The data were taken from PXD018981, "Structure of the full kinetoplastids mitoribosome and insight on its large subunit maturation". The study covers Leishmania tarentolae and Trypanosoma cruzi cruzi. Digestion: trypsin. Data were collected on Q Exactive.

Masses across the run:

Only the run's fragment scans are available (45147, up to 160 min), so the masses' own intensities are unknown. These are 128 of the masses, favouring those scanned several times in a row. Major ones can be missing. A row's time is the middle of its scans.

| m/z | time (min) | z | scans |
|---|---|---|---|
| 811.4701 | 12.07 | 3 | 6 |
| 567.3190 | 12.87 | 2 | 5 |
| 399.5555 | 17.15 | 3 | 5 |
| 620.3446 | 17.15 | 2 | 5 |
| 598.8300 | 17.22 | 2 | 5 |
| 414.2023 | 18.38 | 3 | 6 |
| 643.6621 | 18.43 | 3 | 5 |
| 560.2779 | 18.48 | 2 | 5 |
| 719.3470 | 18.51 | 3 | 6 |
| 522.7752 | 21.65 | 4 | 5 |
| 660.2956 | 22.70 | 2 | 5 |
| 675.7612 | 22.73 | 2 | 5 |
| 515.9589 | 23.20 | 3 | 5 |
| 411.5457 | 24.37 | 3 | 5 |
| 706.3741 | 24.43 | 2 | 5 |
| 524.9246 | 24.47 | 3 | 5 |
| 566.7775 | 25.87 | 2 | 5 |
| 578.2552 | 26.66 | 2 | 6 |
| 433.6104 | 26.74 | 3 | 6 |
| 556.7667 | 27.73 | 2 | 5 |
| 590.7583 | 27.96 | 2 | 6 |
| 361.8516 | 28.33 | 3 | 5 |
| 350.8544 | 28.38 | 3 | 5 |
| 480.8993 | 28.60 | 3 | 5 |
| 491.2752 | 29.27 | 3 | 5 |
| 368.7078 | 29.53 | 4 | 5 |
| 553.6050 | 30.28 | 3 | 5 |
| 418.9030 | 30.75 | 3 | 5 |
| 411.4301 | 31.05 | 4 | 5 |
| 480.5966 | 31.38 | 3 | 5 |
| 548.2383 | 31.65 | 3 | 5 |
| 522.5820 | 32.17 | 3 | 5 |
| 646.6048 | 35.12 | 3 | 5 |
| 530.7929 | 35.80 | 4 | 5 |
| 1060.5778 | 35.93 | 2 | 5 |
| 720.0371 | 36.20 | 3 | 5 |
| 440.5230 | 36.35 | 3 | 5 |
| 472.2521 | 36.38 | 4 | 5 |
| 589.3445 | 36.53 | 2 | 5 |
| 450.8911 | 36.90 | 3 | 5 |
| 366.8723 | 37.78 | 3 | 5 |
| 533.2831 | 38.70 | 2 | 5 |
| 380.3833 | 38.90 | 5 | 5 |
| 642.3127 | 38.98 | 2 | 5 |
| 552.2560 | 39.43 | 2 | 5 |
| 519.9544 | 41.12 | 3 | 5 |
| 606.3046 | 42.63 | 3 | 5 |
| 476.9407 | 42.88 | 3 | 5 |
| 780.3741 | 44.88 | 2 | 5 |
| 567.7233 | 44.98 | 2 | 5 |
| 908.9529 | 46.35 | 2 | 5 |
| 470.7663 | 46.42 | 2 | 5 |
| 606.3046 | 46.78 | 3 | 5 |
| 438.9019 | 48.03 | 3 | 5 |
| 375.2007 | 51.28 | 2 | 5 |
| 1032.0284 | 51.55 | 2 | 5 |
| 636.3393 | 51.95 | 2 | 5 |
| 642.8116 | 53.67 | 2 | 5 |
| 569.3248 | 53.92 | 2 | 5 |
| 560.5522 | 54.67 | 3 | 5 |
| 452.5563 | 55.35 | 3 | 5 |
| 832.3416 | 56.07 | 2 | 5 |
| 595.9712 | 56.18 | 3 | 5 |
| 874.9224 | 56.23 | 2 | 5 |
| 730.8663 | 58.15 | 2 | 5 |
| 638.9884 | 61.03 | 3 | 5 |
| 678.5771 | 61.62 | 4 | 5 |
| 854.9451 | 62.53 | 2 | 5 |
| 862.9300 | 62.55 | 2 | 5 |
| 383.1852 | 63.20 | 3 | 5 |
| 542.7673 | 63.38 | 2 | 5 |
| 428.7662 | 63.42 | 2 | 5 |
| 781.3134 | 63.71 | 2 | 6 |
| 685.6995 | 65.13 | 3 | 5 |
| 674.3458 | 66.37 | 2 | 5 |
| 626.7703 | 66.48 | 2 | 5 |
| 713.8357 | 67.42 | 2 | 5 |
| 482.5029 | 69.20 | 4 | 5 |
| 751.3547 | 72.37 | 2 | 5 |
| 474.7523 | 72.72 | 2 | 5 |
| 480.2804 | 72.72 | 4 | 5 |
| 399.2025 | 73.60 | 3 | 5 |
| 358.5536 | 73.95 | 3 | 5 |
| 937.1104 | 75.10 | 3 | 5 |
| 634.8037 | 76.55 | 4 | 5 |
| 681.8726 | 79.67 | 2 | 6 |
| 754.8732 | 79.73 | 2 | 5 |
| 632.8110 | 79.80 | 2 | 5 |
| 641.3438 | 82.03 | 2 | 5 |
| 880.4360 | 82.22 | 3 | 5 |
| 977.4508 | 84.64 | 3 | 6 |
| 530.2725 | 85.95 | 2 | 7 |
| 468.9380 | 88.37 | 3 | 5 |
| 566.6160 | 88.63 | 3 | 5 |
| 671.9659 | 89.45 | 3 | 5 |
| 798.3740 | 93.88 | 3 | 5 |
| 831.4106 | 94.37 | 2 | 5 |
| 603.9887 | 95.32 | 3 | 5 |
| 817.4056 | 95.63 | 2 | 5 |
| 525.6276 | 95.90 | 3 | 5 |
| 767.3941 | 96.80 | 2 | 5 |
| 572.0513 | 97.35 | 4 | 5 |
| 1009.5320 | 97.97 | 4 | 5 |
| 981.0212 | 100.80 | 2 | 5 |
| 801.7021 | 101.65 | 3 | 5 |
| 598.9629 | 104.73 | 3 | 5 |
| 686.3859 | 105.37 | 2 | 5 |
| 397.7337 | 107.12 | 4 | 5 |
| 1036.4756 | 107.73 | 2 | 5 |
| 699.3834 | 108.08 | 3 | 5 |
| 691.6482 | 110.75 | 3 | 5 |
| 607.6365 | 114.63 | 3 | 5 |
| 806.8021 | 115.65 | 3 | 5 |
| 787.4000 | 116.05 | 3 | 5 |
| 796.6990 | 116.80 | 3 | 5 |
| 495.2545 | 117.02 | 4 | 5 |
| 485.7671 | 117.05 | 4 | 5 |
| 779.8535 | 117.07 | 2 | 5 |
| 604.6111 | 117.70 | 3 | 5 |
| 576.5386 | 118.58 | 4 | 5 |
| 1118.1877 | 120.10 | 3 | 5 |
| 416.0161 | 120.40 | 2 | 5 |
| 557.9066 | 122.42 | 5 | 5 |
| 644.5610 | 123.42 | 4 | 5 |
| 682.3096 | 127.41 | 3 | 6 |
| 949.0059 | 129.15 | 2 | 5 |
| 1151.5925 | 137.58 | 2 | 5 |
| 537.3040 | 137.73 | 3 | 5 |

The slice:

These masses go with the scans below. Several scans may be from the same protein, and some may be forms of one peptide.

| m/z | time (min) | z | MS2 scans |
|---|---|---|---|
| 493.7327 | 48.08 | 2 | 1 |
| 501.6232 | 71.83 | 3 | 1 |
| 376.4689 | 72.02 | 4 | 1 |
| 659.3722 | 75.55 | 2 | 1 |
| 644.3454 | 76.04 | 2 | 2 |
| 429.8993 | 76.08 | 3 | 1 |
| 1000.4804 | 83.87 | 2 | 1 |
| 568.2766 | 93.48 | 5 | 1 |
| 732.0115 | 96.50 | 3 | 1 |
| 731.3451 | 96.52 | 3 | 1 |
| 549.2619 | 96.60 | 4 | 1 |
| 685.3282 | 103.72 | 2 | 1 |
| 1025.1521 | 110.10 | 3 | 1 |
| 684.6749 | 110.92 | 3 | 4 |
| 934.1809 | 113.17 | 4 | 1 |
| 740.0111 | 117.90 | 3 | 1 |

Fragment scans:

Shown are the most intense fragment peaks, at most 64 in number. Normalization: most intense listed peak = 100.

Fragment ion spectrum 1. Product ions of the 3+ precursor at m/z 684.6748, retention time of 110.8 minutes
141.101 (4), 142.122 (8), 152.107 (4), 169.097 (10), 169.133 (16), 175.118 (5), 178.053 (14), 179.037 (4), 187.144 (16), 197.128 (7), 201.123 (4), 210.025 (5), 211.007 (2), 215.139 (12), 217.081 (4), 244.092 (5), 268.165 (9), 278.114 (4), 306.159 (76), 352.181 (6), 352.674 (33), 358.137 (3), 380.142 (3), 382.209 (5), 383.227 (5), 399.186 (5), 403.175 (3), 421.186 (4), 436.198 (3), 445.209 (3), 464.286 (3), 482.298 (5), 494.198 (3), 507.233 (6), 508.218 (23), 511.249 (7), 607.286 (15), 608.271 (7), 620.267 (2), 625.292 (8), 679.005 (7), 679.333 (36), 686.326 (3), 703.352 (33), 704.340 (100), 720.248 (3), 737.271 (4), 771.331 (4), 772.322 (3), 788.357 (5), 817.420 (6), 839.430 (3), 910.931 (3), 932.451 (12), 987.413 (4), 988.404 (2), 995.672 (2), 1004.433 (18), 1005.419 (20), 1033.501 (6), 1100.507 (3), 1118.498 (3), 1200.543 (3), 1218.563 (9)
Proposed sequence: none found

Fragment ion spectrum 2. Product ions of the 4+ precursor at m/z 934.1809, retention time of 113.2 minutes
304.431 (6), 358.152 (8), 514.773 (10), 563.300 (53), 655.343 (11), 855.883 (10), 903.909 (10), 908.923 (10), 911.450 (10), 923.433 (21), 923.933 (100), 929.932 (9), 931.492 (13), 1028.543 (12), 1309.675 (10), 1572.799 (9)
Proposed sequence: no reliable match

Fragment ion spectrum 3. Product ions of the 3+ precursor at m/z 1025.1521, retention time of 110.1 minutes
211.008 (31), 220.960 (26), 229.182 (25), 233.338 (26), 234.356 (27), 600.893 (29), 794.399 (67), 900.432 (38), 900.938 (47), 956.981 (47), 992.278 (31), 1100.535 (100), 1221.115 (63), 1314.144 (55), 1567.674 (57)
Proposed sequence: GEMQGELQSAELPDVSDEEVNRYHALR at M+1
Estimated probability: 0.60
Source protein: Trichohyalin (ECC02_005790, A0A7J6Y3E4, Trypanosoma cruzi), if the peptide is right
Peak labels:
| m/z | ion |
|---|---|
| 794.399 | y13²⁺ |
| 900.432 | y15²⁺ |
| 900.938 | y15²⁺ M+1 |
| 956.981 | y16²⁺ |
| 1100.535 | y19²⁺ |
| 1221.115 | y21²⁺ |
| 1314.144 | y23²⁺ |

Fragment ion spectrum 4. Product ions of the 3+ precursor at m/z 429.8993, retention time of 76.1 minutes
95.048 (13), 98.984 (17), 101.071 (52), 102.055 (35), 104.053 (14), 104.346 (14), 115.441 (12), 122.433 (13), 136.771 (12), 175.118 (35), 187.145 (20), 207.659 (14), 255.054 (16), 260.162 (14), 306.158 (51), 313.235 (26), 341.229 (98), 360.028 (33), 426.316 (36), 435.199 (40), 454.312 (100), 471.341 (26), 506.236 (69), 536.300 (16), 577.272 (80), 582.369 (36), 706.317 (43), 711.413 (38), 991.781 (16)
Proposed sequence: RALLQEAAEMR
Estimated probability: 0.99
Source protein: Trichohyalin (ECC02_005790, A0A7J6Y3E4, Trypanosoma cruzi)
Peak labels:
| m/z | ion |
|---|---|
| 101.071 | immonium Q |
| 102.055 | immonium E |
| 104.053 | immonium M |
| 175.118 | y1 |
| 306.158 | y2 |
| 313.235 | a3 |
| 341.229 | b3 |
| 426.316 | a4 |
| 435.199 | y3 |
| 454.312 | b4 |
| 506.236 | y4 |
| 577.272 | y5 |
| 582.369 | b5 |
| 706.317 | y6 |
| 711.413 | b6 |

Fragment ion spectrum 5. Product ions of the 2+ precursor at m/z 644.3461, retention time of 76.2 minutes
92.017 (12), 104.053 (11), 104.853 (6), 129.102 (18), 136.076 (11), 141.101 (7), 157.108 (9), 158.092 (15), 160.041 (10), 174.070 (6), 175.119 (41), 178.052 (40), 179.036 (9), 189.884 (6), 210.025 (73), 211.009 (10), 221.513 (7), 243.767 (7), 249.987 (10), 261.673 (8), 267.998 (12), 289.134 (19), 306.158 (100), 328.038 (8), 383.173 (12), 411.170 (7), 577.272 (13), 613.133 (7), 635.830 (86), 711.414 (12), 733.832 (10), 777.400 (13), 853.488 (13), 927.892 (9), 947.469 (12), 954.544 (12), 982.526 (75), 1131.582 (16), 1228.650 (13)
Same neutral mass as scan 4, at another charge and at about the same time. The peaks in common include that scan's b6, y1, y2 and y5.
Proposed sequence: RALLQEAAEMR
Estimated probability: 0.99
Source protein: Trichohyalin (ECC02_005790, A0A7J6Y3E4, Trypanosoma cruzi)
Peak labels:
| m/z | ion |
|---|---|
| 104.053 | immonium M |
| 157.108 | y1-H2O |
| 158.092 | y1-NH3 |
| 175.119 | y1 |
| 289.134 | y2-NH3 |
| 306.158 | y2 |
| 577.272 | y5 |
| 635.830 | prec-NH3²⁺ |
| 711.414 | b6 |
| 853.488 | b8 |
| 982.526 | b9 |
| 1131.582 | y10 |

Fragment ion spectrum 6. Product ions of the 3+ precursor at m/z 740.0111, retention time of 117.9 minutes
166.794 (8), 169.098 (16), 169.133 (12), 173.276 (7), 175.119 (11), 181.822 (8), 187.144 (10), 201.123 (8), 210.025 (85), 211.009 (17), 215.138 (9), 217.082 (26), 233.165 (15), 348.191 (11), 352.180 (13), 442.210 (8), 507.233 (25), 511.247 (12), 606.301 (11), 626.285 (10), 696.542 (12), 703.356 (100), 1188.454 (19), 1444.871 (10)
Proposed sequence: unassigned

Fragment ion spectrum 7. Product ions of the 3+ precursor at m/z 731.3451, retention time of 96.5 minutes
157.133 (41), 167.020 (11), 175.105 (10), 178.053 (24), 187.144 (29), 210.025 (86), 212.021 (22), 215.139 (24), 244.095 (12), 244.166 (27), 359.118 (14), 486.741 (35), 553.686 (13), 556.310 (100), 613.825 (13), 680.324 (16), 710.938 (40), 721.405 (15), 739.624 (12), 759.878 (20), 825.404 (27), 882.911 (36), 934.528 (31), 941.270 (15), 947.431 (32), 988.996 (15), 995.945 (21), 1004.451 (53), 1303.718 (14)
Proposed sequence: AINEDMYEDPFRTVHQAR
Estimated probability: 0.90
Source protein: Trichohyalin (ECC02_005790, A0A7J6Y3E4, Trypanosoma cruzi)
Peak labels:
| m/z | ion |
|---|---|
| 157.133 | a2 |
| 244.095 | internal-NE |
| 359.118 | internal-NED |
| 556.310 | y9²⁺ |
| 613.825 | y10²⁺ |
| 759.878 | y12²⁺ |
| 825.404 | y13²⁺ |
| 882.911 | y14²⁺ |
| 947.431 | y15²⁺ |
| 995.945 | y16-NH3²⁺ |
| 1004.451 | y16²⁺ |

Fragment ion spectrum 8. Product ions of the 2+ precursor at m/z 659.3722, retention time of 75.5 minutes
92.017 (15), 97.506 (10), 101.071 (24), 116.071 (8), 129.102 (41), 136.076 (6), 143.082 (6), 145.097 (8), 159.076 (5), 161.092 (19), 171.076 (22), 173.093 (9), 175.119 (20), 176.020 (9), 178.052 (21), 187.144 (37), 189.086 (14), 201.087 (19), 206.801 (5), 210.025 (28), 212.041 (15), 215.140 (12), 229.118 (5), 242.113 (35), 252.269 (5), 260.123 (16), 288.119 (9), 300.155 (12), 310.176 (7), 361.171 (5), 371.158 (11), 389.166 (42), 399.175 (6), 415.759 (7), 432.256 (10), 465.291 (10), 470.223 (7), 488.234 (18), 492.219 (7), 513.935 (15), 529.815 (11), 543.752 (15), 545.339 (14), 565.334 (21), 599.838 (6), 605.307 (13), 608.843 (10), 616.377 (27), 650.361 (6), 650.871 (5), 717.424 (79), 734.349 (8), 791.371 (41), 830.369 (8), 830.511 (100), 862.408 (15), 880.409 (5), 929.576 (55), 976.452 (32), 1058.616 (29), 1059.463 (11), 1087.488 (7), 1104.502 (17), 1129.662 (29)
Proposed sequence: TSAEVLTALKER
Estimated probability: 0.99
Source protein: Trichohyalin (ECC02_005790, A0A7J6Y3E4, Trypanosoma cruzi)
Peak labels:
| m/z | ion |
|---|---|
| 145.097 | internal-TA-CO |
| 159.076 | internal-SA |
| 161.092 | a2 |
| 171.076 | b2-H2O |
| 173.093 | internal-TA |
| 175.119 | y1 |
| 189.086 | b2 |
| 201.087 | internal-AE |
| 229.118 | internal-EV |
| 242.113 | b3-H2O |
| 260.123 | b3 |
| 288.119 | internal-SAE |
| 300.155 | internal-AEV |
| 361.171 | a4 |
| 371.158 | b4-H2O |
| 389.166 | b4 |
| 415.759 | y7²⁺ |
| 432.256 | y3 |
| 465.291 | y8²⁺ |
| 470.223 | b5-H2O |
| 488.234 | b5 |
| 529.815 | y9²⁺ |
| 545.339 | y4 |
| 565.334 | y10²⁺ |
| 599.838 | y11-H2O²⁺ |
| 608.843 | y11²⁺ |
| 616.377 | y5 |
| 650.361 | prec-H2O²⁺ |
| 717.424 | y6 |
| 830.511 | y7 |
| 929.576 | y8 |
| 1058.616 | y9 |
| 1129.662 | y10 |
Further peaks fit a co-eluting peptide: TLQNAGELDMAR, charge 2, m/z 659.83; its peaks: b2 215.140, y4 492.219, y5 605.307, y6 734.349, y7 791.371, y8 862.408, y9 976.452, y10 1104.502

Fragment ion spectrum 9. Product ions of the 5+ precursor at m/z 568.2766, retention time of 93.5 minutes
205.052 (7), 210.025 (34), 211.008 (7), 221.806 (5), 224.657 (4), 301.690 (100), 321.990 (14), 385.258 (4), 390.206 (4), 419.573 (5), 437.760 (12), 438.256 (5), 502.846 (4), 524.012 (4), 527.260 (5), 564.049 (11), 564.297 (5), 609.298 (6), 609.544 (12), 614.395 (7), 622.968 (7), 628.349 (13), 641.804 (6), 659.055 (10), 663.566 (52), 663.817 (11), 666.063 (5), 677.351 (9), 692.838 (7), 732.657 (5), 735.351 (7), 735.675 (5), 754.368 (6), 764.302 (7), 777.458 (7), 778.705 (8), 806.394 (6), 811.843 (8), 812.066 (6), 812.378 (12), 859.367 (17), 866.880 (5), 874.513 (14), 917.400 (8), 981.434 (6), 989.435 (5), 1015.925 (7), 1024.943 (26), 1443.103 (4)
Proposed sequence: LGAQREAMDPGEHPMDPMPYTKLPR
Estimated probability: 0.60
Source protein: Trichohyalin (ECC02_005790, A0A7J6Y3E4, Trypanosoma cruzi), if the peptide is right
Peak labels:
| m/z | ion |
|---|---|
| 385.258 | y3 |
| 437.760 | y7²⁺ |
| 614.395 | y5 |
| 777.458 | y6 |
| 859.367 | b16-H2O²⁺ |
| 874.513 | y7 |

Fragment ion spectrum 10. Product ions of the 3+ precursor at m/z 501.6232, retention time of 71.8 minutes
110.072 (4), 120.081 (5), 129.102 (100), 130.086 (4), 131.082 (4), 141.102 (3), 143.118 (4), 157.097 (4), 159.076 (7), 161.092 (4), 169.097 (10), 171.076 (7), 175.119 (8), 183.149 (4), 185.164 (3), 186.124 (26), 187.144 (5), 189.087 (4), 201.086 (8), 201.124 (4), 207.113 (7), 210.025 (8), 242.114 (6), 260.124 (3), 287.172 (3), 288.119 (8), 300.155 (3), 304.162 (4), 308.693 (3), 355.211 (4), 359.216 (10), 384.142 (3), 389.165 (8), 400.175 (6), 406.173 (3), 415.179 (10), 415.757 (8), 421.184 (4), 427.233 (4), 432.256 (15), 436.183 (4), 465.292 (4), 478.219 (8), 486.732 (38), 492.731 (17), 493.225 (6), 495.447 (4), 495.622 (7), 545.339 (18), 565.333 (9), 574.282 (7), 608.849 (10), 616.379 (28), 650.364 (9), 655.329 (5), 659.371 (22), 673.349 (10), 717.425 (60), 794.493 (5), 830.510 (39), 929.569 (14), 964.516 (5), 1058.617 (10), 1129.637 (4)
Against scan 8, this peptide measures about 185.12 Da heavier. Recurring here: scan 8's y6, y7, y7²⁺, y8, y8²⁺, y9, y10²⁺ and y11²⁺. Moved by the same mass: that scan's b4 to 574.282 (b6 here), b5 to 673.349 (b7 here).
Proposed sequence: GKTSAEVLTALKER
Estimated probability: 0.99
Source protein: Trichohyalin (ECC02_005790, A0A7J6Y3E4, Trypanosoma cruzi)
Peak labels:
| m/z | ion |
|---|---|
| 131.082 | internal-SA-CO |
| 159.076 | internal-SA |
| 161.092 | internal-TS-CO |
| 169.097 | b2-NH3 |
| 171.076 | internal-TS-H2O |
| 175.119 | y1 |
| 186.124 | b2 |
| 189.087 | internal-TS |
| 201.086 | internal-AE |
| 242.114 | internal-TSA-H2O |
| 260.124 | internal-TSA |
| 287.172 | b3 |
| 288.119 | internal-SAE |
| 300.155 | internal-AEV |
| 304.162 | y2 |
| 308.693 | y5²⁺ |
| 359.216 | y6²⁺ |
| 389.165 | internal-TSAE |
| 415.757 | y7²⁺ |
| 427.233 | b5-H2O |
| 432.256 | y3 |
| 465.292 | y8²⁺ |
| 495.622 | prec-H2O³⁺ |
| 545.339 | y4 |
| 565.333 | y10²⁺ |
| 574.282 | b6 |
| 608.849 | y11²⁺ |
| 616.379 | y5 |
| 650.364 | y12-H2O²⁺ |
| 659.371 | y12²⁺ |
| 673.349 | b7 |
| 717.425 | y6 |
| 830.510 | y7 |
| 929.569 | y8 |
| 1058.617 | y9 |

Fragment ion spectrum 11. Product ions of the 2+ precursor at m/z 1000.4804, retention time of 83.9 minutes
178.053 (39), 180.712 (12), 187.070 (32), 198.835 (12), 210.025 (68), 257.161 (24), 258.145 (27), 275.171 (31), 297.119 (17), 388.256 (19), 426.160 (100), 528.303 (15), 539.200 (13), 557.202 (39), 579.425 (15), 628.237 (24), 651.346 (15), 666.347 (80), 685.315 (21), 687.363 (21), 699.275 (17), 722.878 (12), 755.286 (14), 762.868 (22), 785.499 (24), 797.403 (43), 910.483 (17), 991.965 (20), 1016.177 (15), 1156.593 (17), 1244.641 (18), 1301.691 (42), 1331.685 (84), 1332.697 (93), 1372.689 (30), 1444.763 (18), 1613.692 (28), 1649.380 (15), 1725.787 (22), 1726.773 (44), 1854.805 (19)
Proposed sequence: (pyro)-QGAGEMAAGNETDRQILQK
Estimated probability: 0.99
Source protein: Trichohyalin (ECC02_005790, A0A7J6Y3E4, Trypanosoma cruzi)
Peak labels:
| m/z | ion |
|---|---|
| 257.161 | y2-H2O |
| 258.145 | y2-NH3 |
| 275.171 | y2 |
| 297.119 | b4 |
| 388.256 | y3 |
| 426.160 | b5 |
| 539.200 | b6-H2O |
| 557.202 | b6 |
| 628.237 | b7 |
| 651.346 | y11²⁺ |
| 699.275 | b8 |
| 785.499 | y6 |
| 991.965 | prec-NH3²⁺ |
| 1244.641 | y10 |
| 1301.691 | y11 |
| 1725.787 | b17 |

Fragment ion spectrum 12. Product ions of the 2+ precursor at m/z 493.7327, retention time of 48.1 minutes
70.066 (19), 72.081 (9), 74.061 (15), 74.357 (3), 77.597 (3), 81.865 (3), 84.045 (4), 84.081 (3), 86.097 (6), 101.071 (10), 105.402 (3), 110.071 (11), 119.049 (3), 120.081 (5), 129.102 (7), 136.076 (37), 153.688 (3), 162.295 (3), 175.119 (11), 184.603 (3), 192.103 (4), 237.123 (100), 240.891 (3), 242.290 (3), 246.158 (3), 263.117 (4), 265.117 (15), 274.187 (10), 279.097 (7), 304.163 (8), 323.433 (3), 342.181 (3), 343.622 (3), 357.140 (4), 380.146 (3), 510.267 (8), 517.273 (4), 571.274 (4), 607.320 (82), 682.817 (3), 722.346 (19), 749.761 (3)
Proposed sequence: TYDPTYAR
Estimated probability: 0.99
Source protein: Trichohyalin (ECC02_005790, A0A7J6Y3E4, Trypanosoma cruzi)
Peak labels:
| m/z | ion |
|---|---|
| 70.066 | immonium P |
| 74.061 | a1 |
| 136.076 | immonium Y |
| 175.119 | y1 |
| 237.123 | a2 |
| 246.158 | y2 |
| 265.117 | b2 |
| 279.097 | internal-YD |
| 304.163 | y5²⁺ |
| 380.146 | b3 |
| 510.267 | y4 |
| 607.320 | y5 |
| 722.346 | y6 |

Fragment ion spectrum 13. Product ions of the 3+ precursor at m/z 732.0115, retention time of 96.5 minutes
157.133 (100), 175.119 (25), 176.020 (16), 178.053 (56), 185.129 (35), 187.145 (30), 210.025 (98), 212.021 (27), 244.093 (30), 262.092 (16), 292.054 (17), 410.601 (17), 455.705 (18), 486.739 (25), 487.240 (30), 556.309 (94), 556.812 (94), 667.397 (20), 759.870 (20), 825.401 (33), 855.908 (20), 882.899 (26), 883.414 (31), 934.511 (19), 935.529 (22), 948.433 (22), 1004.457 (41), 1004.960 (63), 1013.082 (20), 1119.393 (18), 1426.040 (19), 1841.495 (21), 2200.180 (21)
Proposed sequence: AINEDMYEDPFRTVHQAR at M+2
Estimated probability: 0.85
Source protein: Trichohyalin (ECC02_005790, A0A7J6Y3E4, Trypanosoma cruzi)
Peak labels:
| m/z | ion |
|---|---|
| 157.133 | a2 |
| 175.119 | y1 |
| 185.129 | b2 |
| 556.309 | y9²⁺ |
| 556.812 | y9²⁺ M+1 |
| 759.870 | y12²⁺ |
| 825.401 | y13²⁺ |
| 882.899 | y14²⁺ |
| 1004.457 | y16²⁺ |
| 1004.960 | y16²⁺ M+1 |

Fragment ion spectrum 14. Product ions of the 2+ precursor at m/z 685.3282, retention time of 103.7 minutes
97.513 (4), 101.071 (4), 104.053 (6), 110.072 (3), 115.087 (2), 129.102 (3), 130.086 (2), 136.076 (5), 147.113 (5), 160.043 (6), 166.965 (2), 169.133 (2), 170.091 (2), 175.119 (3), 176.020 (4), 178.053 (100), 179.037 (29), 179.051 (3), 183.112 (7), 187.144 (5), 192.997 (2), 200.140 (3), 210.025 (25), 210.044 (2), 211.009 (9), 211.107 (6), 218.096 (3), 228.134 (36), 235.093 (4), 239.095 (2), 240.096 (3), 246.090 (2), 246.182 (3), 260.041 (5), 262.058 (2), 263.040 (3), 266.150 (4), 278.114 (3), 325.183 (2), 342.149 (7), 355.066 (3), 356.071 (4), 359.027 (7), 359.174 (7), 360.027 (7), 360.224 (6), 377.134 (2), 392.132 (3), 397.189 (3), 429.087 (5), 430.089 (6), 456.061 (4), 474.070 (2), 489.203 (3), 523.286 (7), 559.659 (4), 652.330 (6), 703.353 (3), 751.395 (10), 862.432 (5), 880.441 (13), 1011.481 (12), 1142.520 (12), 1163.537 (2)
Proposed sequence: LNMMEVEYNVK
Estimated probability: 0.99
Source protein: Trichohyalin (ECC02_005790, A0A7J6Y3E4, Trypanosoma cruzi)
Peak labels:
| m/z | ion |
|---|---|
| 104.053 | immonium M |
| 129.102 | y1-H2O |
| 130.086 | y1-NH3 |
| 136.076 | immonium Y |
| 147.113 | y1 |
| 200.140 | a2 |
| 211.107 | b2-NH3 |
| 228.134 | b2 |
| 246.182 | y2 |
| 342.149 | b3-NH3 |
| 359.174 | b3 |
| 360.224 | y3 |
| 377.134 | internal-NMM |
| 392.132 | internal-MME |
| 489.203 | internal-MEVE |
| 523.286 | y4 |
| 652.330 | y5 |
| 751.395 | y6 |
| 862.432 | y7-H2O |
| 880.441 | y7 |
| 1011.481 | y8 |
| 1142.520 | y9 |

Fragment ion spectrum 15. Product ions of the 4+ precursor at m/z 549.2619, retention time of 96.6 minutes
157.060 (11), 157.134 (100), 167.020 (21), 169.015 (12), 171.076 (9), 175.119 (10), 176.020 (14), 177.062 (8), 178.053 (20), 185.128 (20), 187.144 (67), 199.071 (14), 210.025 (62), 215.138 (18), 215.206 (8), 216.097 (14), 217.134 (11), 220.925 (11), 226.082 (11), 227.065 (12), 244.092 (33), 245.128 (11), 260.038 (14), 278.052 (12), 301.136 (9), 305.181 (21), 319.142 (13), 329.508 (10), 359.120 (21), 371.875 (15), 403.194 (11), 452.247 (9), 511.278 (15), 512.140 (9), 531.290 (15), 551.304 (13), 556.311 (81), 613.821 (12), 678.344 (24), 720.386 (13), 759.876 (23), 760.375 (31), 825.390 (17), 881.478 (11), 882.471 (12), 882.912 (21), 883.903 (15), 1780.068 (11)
Proposed sequence: AINEDMYEDPFRTVHQAR at M+2
Estimated probability: 0.98
Source protein: Trichohyalin (ECC02_005790, A0A7J6Y3E4, Trypanosoma cruzi)
Peak labels:
| m/z | ion |
|---|---|
| 157.134 | a2 |
| 175.119 | y1 |
| 185.128 | b2 |
| 359.120 | internal-NED |
| 511.278 | y4 |
| 556.311 | y9²⁺ |
| 613.821 | y10²⁺ |
| 678.344 | y11²⁺ |
| 759.876 | y12²⁺ |
| 760.375 | y12²⁺ M+1 |
| 825.390 | y13²⁺ |
| 882.912 | y14²⁺ |

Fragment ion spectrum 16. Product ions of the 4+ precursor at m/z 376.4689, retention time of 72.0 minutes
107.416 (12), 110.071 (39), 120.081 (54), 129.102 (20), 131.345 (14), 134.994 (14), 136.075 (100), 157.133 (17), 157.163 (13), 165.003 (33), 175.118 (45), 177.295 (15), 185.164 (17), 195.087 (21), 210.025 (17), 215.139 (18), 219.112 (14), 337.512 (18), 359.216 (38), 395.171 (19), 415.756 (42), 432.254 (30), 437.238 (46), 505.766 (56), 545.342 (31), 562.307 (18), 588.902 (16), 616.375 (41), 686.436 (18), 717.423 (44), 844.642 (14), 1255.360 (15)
The same neutral mass as scan 10, at another charge and at about the same time. Recurring here: that scan's y1, y3, y4, y5, y6, y6²⁺ and y7²⁺.
Proposed sequence: GKTSAEVLTALKER
Estimated probability: 0.90
Source protein: Trichohyalin (ECC02_005790, A0A7J6Y3E4, Trypanosoma cruzi)
Peak labels:
| m/z | ion |
|---|---|
| 175.118 | y1 |
| 359.216 | y6²⁺ |
| 415.756 | y7²⁺ |
| 432.254 | y3 |
| 545.342 | y4 |
| 616.375 | y5 |
| 717.423 | y6 |

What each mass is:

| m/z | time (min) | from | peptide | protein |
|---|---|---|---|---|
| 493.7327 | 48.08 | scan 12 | TYDPTYAR | Trichohyalin (A0A7J6Y3E4) |
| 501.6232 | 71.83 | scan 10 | GKTSAEVLTALKER | Trichohyalin (A0A7J6Y3E4) |
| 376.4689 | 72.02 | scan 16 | GKTSAEVLTALKER | Trichohyalin (A0A7J6Y3E4) |
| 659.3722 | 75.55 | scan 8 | TSAEVLTALKER | Trichohyalin (A0A7J6Y3E4) |
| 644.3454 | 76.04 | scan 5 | RALLQEAAEMR | Trichohyalin (A0A7J6Y3E4) |
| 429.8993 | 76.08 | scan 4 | RALLQEAAEMR | Trichohyalin (A0A7J6Y3E4) |
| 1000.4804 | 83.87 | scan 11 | (pyro)-QGAGEMAAGNETDRQILQK | Trichohyalin (A0A7J6Y3E4) |
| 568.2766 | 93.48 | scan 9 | LGAQREAMDPGEHPMDPMPYTKLPR (uncertain) | Trichohyalin (A0A7J6Y3E4), if the peptide is right |
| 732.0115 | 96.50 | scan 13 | AINEDMYEDPFRTVHQAR at M+2 | Trichohyalin (A0A7J6Y3E4) |
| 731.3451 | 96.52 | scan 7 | AINEDMYEDPFRTVHQAR | Trichohyalin (A0A7J6Y3E4) |
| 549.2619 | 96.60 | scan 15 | AINEDMYEDPFRTVHQAR at M+2 | Trichohyalin (A0A7J6Y3E4) |
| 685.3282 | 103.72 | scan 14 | LNMMEVEYNVK | Trichohyalin (A0A7J6Y3E4) |
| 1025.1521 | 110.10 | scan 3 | GEMQGELQSAELPDVSDEEVNRYHALR at M+1 (uncertain) | Trichohyalin (A0A7J6Y3E4), if the peptide is right |
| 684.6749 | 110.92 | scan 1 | unassigned | - |
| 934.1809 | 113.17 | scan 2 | unassigned | - |
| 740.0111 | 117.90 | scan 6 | unassigned | - |

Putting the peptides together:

- Scans 4, 5, 7, 8, 10, 11, 12, 13, 14, 15 and 16: 7 peptides of Trichohyalin (ECC02_005790, A0A7J6Y3E4, Trypanosoma cruzi). These scans cover residues 192-202, 301-311, 314-327, 452-469, 475-482 and 497-515 of its 611 residues. Scans 3 and 9 may belong here too.